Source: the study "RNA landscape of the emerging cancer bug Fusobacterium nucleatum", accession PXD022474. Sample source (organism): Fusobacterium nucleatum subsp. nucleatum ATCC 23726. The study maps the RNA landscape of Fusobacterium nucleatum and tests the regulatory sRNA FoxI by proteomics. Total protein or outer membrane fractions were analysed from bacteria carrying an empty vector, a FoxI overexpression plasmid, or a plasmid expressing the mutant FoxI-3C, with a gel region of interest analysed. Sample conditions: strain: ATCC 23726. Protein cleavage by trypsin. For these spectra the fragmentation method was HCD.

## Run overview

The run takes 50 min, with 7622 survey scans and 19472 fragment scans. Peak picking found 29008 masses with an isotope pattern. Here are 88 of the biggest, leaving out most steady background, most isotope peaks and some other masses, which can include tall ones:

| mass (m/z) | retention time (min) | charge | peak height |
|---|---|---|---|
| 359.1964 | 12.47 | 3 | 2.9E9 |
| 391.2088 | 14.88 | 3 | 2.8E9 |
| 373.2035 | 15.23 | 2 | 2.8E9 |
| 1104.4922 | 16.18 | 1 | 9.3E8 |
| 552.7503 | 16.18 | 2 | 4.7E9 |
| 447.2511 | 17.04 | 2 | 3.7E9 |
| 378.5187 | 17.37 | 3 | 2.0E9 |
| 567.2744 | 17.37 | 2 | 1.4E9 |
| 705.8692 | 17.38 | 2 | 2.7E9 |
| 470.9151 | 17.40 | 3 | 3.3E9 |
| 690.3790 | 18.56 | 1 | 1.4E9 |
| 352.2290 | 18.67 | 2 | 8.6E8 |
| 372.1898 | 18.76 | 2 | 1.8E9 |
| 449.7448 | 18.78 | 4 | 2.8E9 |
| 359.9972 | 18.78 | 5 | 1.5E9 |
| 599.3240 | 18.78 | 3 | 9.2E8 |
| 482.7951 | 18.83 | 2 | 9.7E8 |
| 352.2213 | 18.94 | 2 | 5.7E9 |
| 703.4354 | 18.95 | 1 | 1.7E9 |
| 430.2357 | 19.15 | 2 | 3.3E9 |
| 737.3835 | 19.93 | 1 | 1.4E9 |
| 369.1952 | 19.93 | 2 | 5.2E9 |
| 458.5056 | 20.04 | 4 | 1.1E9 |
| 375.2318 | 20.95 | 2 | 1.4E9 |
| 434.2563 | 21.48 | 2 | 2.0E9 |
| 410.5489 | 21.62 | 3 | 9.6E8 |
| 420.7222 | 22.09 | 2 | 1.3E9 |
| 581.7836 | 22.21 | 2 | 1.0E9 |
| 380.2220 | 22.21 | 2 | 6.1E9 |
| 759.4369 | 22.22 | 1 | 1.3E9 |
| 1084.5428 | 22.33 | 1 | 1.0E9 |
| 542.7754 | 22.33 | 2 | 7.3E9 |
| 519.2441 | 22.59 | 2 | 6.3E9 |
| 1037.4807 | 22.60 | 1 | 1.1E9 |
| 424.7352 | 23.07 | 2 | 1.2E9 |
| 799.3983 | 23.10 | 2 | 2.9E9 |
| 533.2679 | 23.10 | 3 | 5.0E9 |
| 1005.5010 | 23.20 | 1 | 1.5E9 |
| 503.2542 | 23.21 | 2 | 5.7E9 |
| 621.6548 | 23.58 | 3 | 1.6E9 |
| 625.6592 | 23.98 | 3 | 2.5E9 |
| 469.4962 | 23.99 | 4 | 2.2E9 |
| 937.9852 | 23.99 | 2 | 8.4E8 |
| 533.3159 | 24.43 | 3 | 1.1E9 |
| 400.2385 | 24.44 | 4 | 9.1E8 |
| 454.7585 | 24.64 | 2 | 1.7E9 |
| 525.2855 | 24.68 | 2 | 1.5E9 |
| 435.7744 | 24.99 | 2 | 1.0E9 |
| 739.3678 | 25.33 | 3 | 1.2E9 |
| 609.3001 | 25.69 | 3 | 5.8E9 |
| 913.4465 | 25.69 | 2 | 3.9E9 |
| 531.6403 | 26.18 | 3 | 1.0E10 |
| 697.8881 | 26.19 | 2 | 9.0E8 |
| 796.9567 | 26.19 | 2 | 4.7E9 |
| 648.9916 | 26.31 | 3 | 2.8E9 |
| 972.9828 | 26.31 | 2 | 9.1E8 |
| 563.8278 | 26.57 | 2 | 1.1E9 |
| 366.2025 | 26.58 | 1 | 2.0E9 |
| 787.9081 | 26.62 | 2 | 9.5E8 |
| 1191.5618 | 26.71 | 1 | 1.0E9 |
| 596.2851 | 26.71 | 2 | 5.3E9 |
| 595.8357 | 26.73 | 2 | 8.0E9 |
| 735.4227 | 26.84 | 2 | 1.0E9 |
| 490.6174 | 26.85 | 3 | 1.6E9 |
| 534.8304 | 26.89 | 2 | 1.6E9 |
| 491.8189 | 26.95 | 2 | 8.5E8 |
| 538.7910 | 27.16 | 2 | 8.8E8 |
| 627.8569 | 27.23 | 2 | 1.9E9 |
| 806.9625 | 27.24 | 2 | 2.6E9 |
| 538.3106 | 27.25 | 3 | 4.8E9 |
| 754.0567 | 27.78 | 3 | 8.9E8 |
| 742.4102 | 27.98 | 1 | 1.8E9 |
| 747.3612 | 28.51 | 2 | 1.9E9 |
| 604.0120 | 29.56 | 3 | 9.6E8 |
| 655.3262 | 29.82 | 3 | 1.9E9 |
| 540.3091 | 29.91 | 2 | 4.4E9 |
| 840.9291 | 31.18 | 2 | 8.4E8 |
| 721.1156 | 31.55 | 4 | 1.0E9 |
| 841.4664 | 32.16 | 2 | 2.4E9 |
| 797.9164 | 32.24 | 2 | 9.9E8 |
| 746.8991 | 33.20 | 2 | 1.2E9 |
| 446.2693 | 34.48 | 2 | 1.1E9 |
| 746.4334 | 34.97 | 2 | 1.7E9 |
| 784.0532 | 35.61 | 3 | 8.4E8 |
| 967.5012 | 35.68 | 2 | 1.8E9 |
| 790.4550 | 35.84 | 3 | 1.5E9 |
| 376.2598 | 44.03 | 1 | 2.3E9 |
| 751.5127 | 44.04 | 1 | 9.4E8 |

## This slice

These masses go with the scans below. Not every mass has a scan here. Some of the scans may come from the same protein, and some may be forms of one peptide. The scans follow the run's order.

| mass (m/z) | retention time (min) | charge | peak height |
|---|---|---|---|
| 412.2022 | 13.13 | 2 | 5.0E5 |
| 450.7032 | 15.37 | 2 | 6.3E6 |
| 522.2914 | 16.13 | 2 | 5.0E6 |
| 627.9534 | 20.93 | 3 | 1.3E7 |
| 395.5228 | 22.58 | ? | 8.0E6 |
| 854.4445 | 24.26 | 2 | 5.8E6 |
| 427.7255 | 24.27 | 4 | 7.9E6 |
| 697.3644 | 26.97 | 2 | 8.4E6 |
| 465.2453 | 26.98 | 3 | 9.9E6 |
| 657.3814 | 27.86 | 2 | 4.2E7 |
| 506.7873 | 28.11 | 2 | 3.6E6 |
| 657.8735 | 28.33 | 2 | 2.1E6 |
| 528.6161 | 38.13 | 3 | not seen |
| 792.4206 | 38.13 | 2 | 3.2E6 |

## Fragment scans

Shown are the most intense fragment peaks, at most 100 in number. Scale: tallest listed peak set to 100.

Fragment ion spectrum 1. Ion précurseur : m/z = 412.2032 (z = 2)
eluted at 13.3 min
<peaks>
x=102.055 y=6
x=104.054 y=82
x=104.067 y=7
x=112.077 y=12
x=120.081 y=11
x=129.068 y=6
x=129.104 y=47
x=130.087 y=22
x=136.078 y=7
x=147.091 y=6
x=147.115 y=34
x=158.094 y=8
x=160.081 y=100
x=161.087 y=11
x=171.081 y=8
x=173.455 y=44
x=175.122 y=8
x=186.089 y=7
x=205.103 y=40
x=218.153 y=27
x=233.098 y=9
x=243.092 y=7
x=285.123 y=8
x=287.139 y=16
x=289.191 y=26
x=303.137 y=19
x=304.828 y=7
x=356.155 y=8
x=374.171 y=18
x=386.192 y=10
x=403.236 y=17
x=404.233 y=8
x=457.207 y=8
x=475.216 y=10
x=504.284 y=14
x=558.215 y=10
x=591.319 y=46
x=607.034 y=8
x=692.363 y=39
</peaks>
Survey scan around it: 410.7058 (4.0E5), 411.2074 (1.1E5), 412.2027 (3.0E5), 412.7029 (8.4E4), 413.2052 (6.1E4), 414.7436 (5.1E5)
Likeliest peptide: MTSTNAAK
Reliability: very high
Lower-ranked matches: none
Interpreted peaks: {"147.115": "y1", "218.153": "y2", "289.191": "y3", "403.236": "y4", "504.284": "y5", "591.319": "y6", "692.363": "y7", "233.098": "b2", "129.104": "y1-H2O", "130.087": "y1-NH3", "205.103": "a2", "158.094": "int(NA-CO)", "186.089": "int(NA)", "287.139": "int(TNA)", "374.171": "int(STNA)", "104.054": "imm(M)"}

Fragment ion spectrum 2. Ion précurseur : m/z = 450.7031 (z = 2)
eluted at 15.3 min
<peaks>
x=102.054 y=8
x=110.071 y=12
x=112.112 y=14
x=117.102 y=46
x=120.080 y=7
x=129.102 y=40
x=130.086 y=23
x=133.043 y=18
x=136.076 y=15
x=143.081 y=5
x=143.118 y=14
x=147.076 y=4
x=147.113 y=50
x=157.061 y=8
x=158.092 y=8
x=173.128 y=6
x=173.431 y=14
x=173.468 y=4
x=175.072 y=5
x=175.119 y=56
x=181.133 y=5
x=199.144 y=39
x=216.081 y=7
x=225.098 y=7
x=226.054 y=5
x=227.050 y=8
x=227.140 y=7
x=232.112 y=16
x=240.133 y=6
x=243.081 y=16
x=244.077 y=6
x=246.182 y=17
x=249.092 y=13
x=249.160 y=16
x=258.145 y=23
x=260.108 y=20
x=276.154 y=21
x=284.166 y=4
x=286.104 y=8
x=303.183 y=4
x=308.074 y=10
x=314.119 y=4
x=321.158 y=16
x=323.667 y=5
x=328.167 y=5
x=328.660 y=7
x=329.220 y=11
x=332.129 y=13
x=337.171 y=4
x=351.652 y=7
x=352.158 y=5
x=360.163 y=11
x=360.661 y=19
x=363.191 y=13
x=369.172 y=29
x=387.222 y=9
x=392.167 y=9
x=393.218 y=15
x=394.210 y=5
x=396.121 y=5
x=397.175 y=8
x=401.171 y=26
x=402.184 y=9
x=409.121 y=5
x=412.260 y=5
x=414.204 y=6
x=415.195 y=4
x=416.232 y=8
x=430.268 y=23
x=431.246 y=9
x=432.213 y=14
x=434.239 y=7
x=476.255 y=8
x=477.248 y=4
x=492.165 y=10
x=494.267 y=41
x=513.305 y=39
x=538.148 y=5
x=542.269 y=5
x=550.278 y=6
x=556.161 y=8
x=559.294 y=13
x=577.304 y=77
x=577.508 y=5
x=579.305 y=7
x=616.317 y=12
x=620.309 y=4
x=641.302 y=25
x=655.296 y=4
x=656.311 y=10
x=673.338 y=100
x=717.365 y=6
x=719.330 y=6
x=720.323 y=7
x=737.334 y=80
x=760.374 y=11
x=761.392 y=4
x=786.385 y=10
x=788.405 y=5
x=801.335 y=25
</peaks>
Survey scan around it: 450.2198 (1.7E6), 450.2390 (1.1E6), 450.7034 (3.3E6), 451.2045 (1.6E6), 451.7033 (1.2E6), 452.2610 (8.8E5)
Likeliest peptide: VC[+57.0215]M[+15.9949]TM[+15.9949]VK
Reliability: very high
Lower-ranked matches: none
Interpreted peaks: {"147.113": "y1", "246.182": "y2", "393.218": "y3", "494.267": "y4", "641.302": "y5", "321.158": "y5++", "801.335": "y6", "401.171": "y6++", "260.108": "b2", "129.102": "y1-H2O", "130.086": "y1-NH3", "329.220": "y3-CH4SO", "430.268": "y4-CH4SO", "476.255": "y4-H2O", "577.304": "y5-CH4SO", "737.334": "y6-CH4SO", "369.172": "y6-CH4SO++", "392.167": "y6-H2O++", "232.112": "a2", "133.043": "imm(C(cam))"}

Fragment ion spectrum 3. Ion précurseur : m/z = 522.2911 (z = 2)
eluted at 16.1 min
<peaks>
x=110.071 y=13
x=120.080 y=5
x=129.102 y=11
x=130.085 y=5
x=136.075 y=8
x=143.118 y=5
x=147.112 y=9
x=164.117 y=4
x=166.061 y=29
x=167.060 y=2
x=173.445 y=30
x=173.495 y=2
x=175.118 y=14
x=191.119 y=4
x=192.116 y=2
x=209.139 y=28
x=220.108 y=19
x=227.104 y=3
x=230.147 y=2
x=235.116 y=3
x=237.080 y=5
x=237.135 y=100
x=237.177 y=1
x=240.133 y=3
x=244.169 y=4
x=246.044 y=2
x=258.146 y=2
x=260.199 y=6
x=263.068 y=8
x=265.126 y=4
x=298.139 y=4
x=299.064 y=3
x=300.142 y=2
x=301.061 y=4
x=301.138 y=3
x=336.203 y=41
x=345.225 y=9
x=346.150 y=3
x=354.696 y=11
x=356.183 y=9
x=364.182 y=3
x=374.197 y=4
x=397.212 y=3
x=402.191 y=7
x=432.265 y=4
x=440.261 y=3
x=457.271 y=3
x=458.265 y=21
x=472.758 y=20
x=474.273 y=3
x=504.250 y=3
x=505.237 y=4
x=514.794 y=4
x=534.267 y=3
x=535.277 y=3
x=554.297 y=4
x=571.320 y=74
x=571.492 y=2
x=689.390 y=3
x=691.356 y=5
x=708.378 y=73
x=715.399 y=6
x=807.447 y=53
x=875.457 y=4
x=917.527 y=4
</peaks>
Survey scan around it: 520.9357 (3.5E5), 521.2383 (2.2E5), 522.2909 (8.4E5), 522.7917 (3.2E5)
Likeliest peptide: VHVHPEAVR
Reliability: very high
Lower-ranked matches: none
Interpreted peaks: {"175.118": "y1", "345.225": "y3", "571.320": "y5", "708.378": "y6", "354.696": "y6++", "807.447": "y7", "472.758": "y8++", "237.135": "b2", "336.203": "b3", "554.297": "y5-NH3", "691.356": "y6-NH3", "209.139": "a2", "227.104": "int(PE)", "298.139": "int(PEA)", "374.197": "int(HVH)", "110.071": "imm(H)"}

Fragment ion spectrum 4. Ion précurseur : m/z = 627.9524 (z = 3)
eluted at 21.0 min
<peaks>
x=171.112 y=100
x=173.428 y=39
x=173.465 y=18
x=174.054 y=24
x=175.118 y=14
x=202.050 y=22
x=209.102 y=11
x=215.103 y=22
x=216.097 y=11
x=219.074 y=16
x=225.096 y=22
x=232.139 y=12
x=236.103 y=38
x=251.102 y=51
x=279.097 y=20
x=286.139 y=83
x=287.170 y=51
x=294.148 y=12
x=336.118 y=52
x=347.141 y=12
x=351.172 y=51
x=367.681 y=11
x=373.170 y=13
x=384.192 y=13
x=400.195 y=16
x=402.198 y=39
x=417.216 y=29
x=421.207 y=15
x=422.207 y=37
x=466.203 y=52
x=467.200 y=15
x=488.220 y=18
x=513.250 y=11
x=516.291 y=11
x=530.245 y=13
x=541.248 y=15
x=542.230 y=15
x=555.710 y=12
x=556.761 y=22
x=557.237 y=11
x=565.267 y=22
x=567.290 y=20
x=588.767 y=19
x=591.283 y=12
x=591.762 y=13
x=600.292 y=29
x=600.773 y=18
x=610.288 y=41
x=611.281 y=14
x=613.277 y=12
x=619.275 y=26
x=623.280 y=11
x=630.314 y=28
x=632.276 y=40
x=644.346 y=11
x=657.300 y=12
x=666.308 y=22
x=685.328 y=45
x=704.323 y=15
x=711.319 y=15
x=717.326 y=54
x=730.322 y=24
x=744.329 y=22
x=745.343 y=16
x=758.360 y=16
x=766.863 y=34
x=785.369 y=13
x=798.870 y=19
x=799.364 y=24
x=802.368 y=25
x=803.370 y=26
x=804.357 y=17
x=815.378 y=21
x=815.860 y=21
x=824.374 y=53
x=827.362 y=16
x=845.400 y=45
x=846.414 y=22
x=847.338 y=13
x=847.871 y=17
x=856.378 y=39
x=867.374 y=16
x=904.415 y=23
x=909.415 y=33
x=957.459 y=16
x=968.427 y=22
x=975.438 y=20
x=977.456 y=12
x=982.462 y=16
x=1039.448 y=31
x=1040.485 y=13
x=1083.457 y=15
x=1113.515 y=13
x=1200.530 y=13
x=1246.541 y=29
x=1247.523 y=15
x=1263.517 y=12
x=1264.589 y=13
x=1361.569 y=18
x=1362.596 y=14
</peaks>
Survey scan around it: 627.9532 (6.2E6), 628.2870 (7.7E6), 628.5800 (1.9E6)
Likeliest peptide: AVDYGLSHATHTYN[+0.9840]GM[+15.9949]K
Reliability: very high
Lower-ranked matches: none
Interpreted peaks: {"294.148": "y2", "351.172": "y3", "466.203": "y4", "730.322": "y6", "867.374": "y7", "968.427": "y8", "1039.448": "y9", "588.767": "y10++", "1263.517": "y11", "632.276": "y11++", "717.326": "y13++", "798.870": "y14++", "856.378": "y15++", "171.112": "b2", "286.139": "b3", "422.207": "b8++", "402.198": "y4-CH4SO", "565.267": "y5-CH4SO", "666.308": "y6-CH4SO", "803.370": "y7-CH4SO", "556.761": "y10-CH4SO++", "1246.541": "y11-NH3", "623.280": "y11-H2O++", "685.328": "y13-CH4SO++", "766.863": "y14-CH4SO++", "824.374": "y15-CH4SO++", "847.871": "y15-NH3++", "488.220": "b5-H2O", "336.118": "int(DYG)", "799.364": "y14++ iso1"}

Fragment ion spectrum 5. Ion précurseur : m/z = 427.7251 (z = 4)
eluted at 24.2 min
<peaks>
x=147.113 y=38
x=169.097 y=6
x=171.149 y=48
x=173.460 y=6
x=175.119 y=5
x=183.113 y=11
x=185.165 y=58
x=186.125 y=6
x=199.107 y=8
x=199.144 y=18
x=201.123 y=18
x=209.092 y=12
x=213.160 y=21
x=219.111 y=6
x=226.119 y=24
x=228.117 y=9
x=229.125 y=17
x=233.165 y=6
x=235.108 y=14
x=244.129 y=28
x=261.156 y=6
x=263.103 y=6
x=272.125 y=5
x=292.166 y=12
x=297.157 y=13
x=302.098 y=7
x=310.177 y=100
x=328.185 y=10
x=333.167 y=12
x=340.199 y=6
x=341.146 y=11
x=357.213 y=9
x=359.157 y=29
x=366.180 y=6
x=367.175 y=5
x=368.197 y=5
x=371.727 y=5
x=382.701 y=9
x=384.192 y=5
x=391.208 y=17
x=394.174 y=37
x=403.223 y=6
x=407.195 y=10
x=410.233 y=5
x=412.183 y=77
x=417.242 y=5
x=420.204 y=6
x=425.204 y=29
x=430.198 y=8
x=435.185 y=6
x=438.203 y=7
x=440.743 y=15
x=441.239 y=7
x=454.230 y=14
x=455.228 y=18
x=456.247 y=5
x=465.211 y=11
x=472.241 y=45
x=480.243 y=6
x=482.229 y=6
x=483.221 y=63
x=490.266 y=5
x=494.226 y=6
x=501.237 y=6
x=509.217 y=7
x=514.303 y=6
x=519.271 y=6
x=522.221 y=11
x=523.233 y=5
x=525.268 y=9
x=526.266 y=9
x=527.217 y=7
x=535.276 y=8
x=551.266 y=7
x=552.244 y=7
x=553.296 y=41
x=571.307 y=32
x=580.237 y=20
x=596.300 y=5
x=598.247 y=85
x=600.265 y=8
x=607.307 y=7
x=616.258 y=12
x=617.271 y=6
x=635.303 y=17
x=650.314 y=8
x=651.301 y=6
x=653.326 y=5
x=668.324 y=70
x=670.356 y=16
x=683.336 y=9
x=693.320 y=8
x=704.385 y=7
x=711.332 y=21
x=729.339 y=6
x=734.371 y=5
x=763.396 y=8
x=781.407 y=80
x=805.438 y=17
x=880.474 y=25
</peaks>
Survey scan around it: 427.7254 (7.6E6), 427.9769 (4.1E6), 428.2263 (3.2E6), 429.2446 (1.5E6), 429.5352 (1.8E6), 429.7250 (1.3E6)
Likeliest peptide: EGKDADLVVLDKDYK
Reliability: very high
Lower-ranked matches: none
Interpreted peaks: {"147.113": "y1", "310.177": "y2", "425.204": "y3", "553.296": "y4", "668.324": "y5", "781.407": "y6", "391.208": "y6++", "880.474": "y7", "440.743": "y7++", "403.223": "y10+++", "430.198": "b4", "501.237": "b5", "616.258": "b6", "729.339": "b7", "292.166": "y2-H2O", "407.195": "y3-H2O", "650.314": "y5-H2O", "651.301": "y5-NH3", "763.396": "y6-H2O", "297.157": "b3-H2O", "412.183": "b4-H2O", "483.221": "b5-H2O", "598.247": "b6-H2O", "711.332": "b7-H2O", "171.149": "int(VV-CO)", "185.165": "int(LV-CO)", "186.125": "int(GK)", "199.144": "int(VV)", "213.160": "int(LV)", "244.129": "int(KD)", "302.098": "int(DAD)", "328.185": "int(DLV)", "357.213": "int(LDK)", "359.157": "int(DKD)", "472.241": "int(LDKD)", "522.221": "int(DKDY)"}

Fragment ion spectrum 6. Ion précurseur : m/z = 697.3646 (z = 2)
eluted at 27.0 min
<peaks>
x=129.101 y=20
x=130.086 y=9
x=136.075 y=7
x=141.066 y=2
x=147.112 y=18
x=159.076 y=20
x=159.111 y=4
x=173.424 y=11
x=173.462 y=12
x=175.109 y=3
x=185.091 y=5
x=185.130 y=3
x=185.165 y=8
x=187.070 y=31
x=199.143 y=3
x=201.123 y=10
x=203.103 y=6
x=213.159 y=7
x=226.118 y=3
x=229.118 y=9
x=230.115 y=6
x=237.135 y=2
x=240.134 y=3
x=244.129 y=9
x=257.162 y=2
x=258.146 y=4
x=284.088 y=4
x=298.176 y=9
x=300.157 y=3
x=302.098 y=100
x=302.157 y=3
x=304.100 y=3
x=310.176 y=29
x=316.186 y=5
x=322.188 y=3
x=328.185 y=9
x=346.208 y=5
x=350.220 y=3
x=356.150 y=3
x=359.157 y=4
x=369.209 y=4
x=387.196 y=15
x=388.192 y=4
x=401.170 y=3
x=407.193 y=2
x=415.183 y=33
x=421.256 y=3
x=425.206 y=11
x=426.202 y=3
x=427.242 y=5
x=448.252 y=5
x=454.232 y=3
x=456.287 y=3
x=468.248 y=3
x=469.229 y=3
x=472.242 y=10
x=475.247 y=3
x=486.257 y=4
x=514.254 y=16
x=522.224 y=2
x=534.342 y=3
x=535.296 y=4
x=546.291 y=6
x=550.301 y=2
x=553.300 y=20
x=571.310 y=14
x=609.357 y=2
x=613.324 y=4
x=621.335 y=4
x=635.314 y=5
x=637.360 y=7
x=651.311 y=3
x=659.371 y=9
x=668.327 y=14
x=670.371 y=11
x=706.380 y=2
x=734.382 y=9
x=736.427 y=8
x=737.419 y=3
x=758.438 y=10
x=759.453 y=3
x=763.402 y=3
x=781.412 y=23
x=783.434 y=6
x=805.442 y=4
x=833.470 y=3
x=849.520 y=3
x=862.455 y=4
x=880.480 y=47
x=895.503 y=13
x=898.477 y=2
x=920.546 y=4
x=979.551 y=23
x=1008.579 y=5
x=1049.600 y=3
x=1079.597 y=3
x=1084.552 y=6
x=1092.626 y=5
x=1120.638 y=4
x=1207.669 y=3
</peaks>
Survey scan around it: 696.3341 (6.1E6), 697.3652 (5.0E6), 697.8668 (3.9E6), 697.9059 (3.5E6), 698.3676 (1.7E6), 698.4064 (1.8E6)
Relative to scan 5, this peptide measures about 314.16 Da lighter. Shared peaks include that scan's y1, y2, y3, y4, y5, y6 and y7. Moved by the same mass: scan 5's b6 to 302.098 (b3 here), b7 to 415.183 (b4 here).
Likeliest peptide: DADLVVLDKDYK
Reliability: very high
Lower-ranked matches: none
Interpreted peaks: {"147.112": "y1", "310.176": "y2", "425.206": "y3", "553.300": "y4", "668.327": "y5", "781.412": "y6", "880.480": "y7", "979.551": "y8", "1092.626": "y9", "1207.669": "y10", "187.070": "b2", "302.098": "b3", "415.183": "b4", "514.254": "b5", "613.324": "b6", "1084.552": "b10", "129.101": "y1-H2O", "130.086": "y1-NH3", "407.193": "y3-H2O", "535.296": "y4-H2O", "651.311": "y5-NH3", "763.402": "y6-H2O", "862.455": "y7-H2O", "284.088": "b3-H2O", "159.076": "a2", "486.257": "a5", "185.165": "int(LV-CO)", "199.143": "int(VV)", "201.123": "int(DL-CO)", "213.159": "int(LV)", "229.118": "int(DL)", "244.129": "int(DK)", "300.157": "int(ADL)", "328.185": "int(DLV)", "359.157": "int(DKD)", "472.242": "int(LDKD)", "522.224": "int(DKDY)", "136.075": "imm(Y)"}
Likely co-fragmented peptide: TTLALHVIAEAQK/2 at m/z 697.90, with b2 203.103, b3 316.186, y3 346.208, y5 546.291, y6 659.371, y7 758.438, b8 849.520, y8 895.503, b10 1049.600, b11 1120.638

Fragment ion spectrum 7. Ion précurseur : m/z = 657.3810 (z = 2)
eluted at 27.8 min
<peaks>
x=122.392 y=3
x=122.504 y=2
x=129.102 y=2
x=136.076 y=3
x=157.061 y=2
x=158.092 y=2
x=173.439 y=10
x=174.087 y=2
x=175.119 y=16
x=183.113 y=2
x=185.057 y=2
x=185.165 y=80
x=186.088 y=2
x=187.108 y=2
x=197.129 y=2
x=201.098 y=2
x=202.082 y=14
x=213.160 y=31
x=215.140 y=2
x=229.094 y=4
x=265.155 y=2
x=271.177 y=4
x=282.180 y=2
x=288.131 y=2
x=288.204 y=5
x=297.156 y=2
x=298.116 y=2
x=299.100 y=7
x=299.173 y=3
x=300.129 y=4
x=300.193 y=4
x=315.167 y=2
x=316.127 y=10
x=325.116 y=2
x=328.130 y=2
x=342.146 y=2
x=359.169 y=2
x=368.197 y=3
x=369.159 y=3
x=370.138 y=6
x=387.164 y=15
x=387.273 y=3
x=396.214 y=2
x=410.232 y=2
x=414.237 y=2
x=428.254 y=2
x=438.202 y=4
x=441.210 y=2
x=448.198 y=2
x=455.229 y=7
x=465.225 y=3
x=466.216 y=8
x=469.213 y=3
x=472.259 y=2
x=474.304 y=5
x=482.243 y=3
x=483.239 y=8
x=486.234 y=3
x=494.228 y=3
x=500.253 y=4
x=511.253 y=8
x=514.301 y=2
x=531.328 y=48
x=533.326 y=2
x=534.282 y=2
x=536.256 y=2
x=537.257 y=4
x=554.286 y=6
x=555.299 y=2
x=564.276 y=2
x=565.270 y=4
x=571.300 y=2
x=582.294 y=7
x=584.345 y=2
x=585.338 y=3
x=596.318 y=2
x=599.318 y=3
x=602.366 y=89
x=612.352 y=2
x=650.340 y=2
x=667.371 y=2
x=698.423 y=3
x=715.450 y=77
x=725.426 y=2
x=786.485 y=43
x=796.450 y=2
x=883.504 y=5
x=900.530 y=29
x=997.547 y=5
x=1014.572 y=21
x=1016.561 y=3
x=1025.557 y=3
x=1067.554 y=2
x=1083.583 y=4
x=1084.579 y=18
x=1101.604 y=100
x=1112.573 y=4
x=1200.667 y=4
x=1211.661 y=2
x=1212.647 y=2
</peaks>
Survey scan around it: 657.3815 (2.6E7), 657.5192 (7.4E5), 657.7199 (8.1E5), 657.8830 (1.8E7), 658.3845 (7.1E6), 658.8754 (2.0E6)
Likeliest peptide: LVSNNALAGSVLR
Reliability: very high
Lower-ranked matches: none
Interpreted peaks: {"175.119": "y1", "288.204": "y2", "387.273": "y3", "474.304": "y4", "531.328": "y5", "602.366": "y6", "715.450": "y7", "786.485": "y8", "900.530": "y9", "1014.572": "y10", "1101.604": "y11", "1200.667": "y12", "213.160": "b2", "300.193": "b3", "414.237": "b4", "599.318": "b6", "158.092": "y1-NH3", "271.177": "y2-NH3", "514.301": "y5-NH3", "585.338": "y6-NH3", "698.423": "y7-NH3", "883.504": "y9-NH3", "997.547": "y10-NH3", "1084.579": "y11-NH3", "282.180": "b3-H2O", "511.253": "b5-NH3", "582.294": "b6-NH3", "185.165": "a2", "174.087": "int(SN-CO)", "186.088": "int(NA)", "187.108": "int(VS)", "201.098": "int(NN-CO)", "202.082": "int(SN)", "229.094": "int(NN)", "298.116": "int(SNN-H2O)", "299.173": "int(NAL)", "300.129": "int(NNA)", "315.167": "int(AGSV)", "316.127": "int(SNN)", "387.164": "int(SNNA)"}

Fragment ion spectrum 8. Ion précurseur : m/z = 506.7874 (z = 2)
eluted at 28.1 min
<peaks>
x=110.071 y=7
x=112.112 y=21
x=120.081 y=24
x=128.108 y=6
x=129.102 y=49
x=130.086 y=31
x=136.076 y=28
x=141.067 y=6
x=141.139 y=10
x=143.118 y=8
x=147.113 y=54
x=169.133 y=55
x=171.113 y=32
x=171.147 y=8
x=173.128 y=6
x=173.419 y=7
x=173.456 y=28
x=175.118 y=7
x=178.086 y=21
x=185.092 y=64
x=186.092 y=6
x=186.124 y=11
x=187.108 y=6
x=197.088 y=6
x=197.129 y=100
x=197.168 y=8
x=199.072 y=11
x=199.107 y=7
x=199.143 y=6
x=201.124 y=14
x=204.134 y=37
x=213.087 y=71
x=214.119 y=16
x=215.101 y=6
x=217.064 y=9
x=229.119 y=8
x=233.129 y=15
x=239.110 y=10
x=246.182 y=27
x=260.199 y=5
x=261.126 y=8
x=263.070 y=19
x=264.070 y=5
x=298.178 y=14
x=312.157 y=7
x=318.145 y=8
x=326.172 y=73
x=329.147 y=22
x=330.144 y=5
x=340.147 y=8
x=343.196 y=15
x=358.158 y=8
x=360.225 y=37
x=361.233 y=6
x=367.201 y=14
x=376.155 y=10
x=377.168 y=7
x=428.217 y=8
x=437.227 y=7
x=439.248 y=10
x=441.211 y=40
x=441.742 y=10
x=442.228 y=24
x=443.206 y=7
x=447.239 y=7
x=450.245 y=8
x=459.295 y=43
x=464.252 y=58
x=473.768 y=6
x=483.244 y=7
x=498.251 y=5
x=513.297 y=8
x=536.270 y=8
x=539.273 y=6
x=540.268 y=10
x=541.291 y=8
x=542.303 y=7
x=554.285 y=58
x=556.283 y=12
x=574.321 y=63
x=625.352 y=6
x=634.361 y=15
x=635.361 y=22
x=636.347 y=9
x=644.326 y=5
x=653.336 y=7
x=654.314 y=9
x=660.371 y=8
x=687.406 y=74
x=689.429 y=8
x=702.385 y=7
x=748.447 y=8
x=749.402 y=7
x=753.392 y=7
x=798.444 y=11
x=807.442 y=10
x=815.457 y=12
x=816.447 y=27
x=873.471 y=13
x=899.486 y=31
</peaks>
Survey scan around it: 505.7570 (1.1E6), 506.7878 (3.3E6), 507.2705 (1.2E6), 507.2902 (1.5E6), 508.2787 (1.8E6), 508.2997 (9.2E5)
Likeliest peptide: [+26.0157]-LGELDVNVK
Reliability: high
Lower-ranked matches: none
Interpreted peaks: {"147.113": "y1", "246.182": "y2", "360.225": "y3", "459.295": "y4", "574.321": "y5", "687.406": "y6", "816.447": "y7", "873.471": "y8", "197.129": "b2", "326.172": "b3", "554.285": "b5", "129.102": "y1-H2O", "130.086": "y1-NH3", "343.196": "y3-NH3", "798.444": "y7-H2O", "536.270": "b5-H2O", "112.112": "a1", "169.133": "a2", "298.178": "a3", "186.124": "int(VN-CO)", "187.108": "int(DV-CO)", "201.124": "int(LD-CO)", "214.119": "int(VN)", "215.101": "int(DV)", "229.119": "int(LD)", "329.147": "int(DVN)", "428.217": "int(DVNV)", "442.228": "int(LDVN)"}

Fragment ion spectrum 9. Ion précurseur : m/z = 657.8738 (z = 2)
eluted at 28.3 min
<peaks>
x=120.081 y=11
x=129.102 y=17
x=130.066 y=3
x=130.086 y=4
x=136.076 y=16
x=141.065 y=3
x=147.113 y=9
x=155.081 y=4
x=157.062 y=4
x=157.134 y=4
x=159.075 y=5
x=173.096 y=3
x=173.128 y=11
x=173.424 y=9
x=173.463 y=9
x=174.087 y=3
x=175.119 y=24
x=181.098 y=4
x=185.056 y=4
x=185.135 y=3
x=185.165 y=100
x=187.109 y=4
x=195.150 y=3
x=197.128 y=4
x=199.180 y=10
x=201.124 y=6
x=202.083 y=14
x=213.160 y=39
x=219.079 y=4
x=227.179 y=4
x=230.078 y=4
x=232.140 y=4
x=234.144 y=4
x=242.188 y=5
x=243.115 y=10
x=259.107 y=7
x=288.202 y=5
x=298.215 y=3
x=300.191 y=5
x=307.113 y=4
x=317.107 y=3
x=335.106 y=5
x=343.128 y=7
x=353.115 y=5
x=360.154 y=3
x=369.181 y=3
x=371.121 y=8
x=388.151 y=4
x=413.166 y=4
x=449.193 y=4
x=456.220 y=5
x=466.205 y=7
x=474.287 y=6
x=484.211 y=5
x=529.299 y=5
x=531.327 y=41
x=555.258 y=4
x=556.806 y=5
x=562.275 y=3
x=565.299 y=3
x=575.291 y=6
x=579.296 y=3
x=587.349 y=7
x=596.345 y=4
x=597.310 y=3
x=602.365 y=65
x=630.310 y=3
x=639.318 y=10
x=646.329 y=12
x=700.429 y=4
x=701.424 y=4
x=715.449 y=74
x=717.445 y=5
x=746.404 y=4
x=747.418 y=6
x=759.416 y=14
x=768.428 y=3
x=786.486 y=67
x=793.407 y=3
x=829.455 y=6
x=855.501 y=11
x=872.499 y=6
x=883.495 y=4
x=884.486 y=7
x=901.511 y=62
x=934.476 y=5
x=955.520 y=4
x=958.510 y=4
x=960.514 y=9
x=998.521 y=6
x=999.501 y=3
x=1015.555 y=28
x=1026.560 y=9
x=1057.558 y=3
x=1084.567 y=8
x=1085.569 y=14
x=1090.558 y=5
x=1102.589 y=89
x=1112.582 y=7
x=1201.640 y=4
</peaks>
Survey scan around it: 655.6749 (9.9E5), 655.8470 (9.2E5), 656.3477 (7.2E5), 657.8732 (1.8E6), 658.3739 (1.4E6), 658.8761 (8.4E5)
Relative to scan 7, the neutral mass is about 0.99 Da heavier. The peaks in common include that scan's b2, b3, y1, y2, y5, y6, y7 and y8. Shifted by that mass: that scan's y9 to 901.511, y10 to 1015.555, y11 to 1102.589.
Likeliest peptide: LVSNN[+0.9840]ALAGSVLR
Reliability: very high
Lower-ranked matches: none
Interpreted peaks: {"175.119": "y1", "288.202": "y2", "531.327": "y5", "602.365": "y6", "715.449": "y7", "786.486": "y8", "901.511": "y9", "1015.555": "y10", "1102.589": "y11", "213.160": "b2", "300.191": "b3", "883.495": "y9-H2O", "884.486": "y9-NH3", "998.521": "y10-NH3", "1084.567": "y11-H2O", "1085.569": "y11-NH3", "195.150": "b2-H2O", "185.165": "a2", "174.087": "int(SN-CO)", "187.109": "int(VS)", "202.083": "int(SN)", "230.078": "int(NN[+0.9840])", "317.107": "int(SNN[+0.9840])"}

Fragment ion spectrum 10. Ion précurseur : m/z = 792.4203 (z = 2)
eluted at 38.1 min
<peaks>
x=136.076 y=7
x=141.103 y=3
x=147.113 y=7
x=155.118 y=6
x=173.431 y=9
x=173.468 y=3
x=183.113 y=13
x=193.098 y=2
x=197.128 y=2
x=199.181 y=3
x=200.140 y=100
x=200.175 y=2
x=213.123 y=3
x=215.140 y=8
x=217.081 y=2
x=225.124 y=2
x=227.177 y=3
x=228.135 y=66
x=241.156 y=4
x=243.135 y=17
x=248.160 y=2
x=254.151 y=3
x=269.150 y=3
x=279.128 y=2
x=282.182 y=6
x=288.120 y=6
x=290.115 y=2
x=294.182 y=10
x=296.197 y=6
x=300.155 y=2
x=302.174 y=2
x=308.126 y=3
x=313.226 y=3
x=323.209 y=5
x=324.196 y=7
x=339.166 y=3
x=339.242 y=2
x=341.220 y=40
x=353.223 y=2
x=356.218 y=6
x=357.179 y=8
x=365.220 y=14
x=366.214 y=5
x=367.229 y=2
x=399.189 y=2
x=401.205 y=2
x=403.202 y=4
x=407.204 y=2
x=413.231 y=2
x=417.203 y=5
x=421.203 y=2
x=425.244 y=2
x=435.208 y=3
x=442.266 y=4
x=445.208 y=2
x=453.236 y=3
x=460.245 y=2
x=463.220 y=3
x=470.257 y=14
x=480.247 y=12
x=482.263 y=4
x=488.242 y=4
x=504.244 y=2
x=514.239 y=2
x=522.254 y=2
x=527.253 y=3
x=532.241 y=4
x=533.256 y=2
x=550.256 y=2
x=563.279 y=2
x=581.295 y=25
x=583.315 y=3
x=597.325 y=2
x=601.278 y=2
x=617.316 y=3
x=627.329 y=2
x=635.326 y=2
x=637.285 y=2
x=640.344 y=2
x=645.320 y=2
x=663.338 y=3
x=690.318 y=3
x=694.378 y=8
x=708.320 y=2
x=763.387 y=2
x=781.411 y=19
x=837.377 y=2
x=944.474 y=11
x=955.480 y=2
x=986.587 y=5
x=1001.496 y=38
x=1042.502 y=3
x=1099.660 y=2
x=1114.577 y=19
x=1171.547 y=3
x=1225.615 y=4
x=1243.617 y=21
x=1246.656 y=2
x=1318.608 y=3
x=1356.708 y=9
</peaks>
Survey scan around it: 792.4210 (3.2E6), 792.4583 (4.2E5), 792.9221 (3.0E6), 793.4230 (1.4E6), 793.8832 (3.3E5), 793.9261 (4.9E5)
Likeliest peptide: NLIELGYSITDAFK
Reliability: very high
Lower-ranked matches: none
Interpreted peaks: {"147.113": "y1", "294.182": "y2", "365.220": "y3", "480.247": "y4", "581.295": "y5", "694.378": "y6", "781.411": "y7", "944.474": "y8", "1001.496": "y9", "1114.577": "y10", "1243.617": "y11", "1356.708": "y12", "228.135": "b2", "341.220": "b3", "470.257": "b4", "463.220": "y4-NH3", "563.279": "y5-H2O", "1225.615": "y11-H2O", "323.209": "b3-H2O", "324.196": "b3-NH3", "453.236": "b4-NH3", "200.140": "a2", "313.226": "a3", "442.266": "a4", "197.128": "int(IT-H2O)", "199.181": "int(LI-CO)", "215.140": "int(IT)", "217.081": "int(TD)", "225.124": "int(IE-H2O)", "227.177": "int(LI)", "243.135": "int(IE)", "288.120": "int(TDA)", "290.115": "int(GYS-H2O)", "300.155": "int(ELG)", "302.174": "int(SIT)", "308.126": "int(GYS)", "356.218": "int(LIE)", "401.205": "int(ITDA)", "136.076": "imm(Y)"}

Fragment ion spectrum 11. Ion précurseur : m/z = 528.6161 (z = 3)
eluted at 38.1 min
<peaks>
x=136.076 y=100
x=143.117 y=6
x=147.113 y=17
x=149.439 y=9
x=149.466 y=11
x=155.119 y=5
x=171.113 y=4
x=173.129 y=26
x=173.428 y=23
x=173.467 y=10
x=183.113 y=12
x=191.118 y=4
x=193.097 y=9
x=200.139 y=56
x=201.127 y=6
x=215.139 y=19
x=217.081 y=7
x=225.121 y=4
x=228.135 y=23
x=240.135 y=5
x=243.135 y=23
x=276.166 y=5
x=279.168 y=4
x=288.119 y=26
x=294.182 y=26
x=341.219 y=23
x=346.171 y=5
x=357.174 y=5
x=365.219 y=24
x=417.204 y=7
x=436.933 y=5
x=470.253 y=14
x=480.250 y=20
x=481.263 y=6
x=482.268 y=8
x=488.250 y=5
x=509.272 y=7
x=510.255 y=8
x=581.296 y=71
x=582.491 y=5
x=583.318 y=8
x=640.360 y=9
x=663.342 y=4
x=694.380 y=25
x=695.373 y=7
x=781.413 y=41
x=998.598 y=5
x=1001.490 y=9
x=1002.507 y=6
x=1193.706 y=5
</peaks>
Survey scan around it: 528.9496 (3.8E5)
Same neutral mass as scan 10, in a different charge state and at about the same time. The peaks in common include that scan's y1, y2, y3, y4, y5, y6, y7 and y9.
Likeliest peptide: NLIELGYSITDAFK
Reliability: very high
Lower-ranked matches: none
Interpreted peaks: {"147.113": "y1", "294.182": "y2", "365.219": "y3", "183.113": "y3++", "480.250": "y4", "581.296": "y5", "694.380": "y6", "781.413": "y7", "1001.490": "y9", "228.135": "b2", "341.219": "b3", "470.253": "b4", "640.360": "b6", "200.139": "a2", "143.117": "int(LG-CO)", "171.113": "int(LG)", "215.139": "int(IT)", "217.081": "int(TD)", "243.135": "int(IE)", "288.119": "int(TDA)", "136.076": "imm(Y)"}

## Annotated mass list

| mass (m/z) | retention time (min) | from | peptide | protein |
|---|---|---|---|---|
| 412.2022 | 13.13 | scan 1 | MTSTNAAK | nagA |
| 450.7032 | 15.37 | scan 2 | VC[+57.0215]M[+15.9949]TM[+15.9949]VK | nagA |
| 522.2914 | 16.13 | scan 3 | VHVHPEAVR | nagA |
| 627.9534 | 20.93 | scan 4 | AVDYGLSHATHTYN[+0.9840]GM[+15.9949]K | nagA |
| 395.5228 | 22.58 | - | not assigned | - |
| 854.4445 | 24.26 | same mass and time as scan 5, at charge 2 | EGKDADLVVLDKDYK | nagA |
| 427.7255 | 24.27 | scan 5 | EGKDADLVVLDKDYK | nagA |
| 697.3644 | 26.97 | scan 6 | DADLVVLDKDYK | nagA |
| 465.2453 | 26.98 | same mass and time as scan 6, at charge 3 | DADLVVLDKDYK | nagA |
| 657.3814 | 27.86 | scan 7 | LVSNNALAGSVLR | nagA |
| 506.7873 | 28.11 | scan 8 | [+26.0157]-LGELDVNVK | nagA |
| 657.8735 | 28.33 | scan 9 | LVSNN[+0.9840]ALAGSVLR | nagA |
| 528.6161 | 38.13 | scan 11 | NLIELGYSITDAFK | nagA |
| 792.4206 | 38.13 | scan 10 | NLIELGYSITDAFK | nagA |

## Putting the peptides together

- Scans 1, 2, 3, 4, 5, 6, 7, 8, 9, 10 and 11: 9 peptides of N-acetylglucosamine-6-phosphate deacetylase (nagA, D5RCG4). These scans cover residues 210-226, 254-262, 292-300, 306-318, 325-346 and 357-378 of its 386 residues.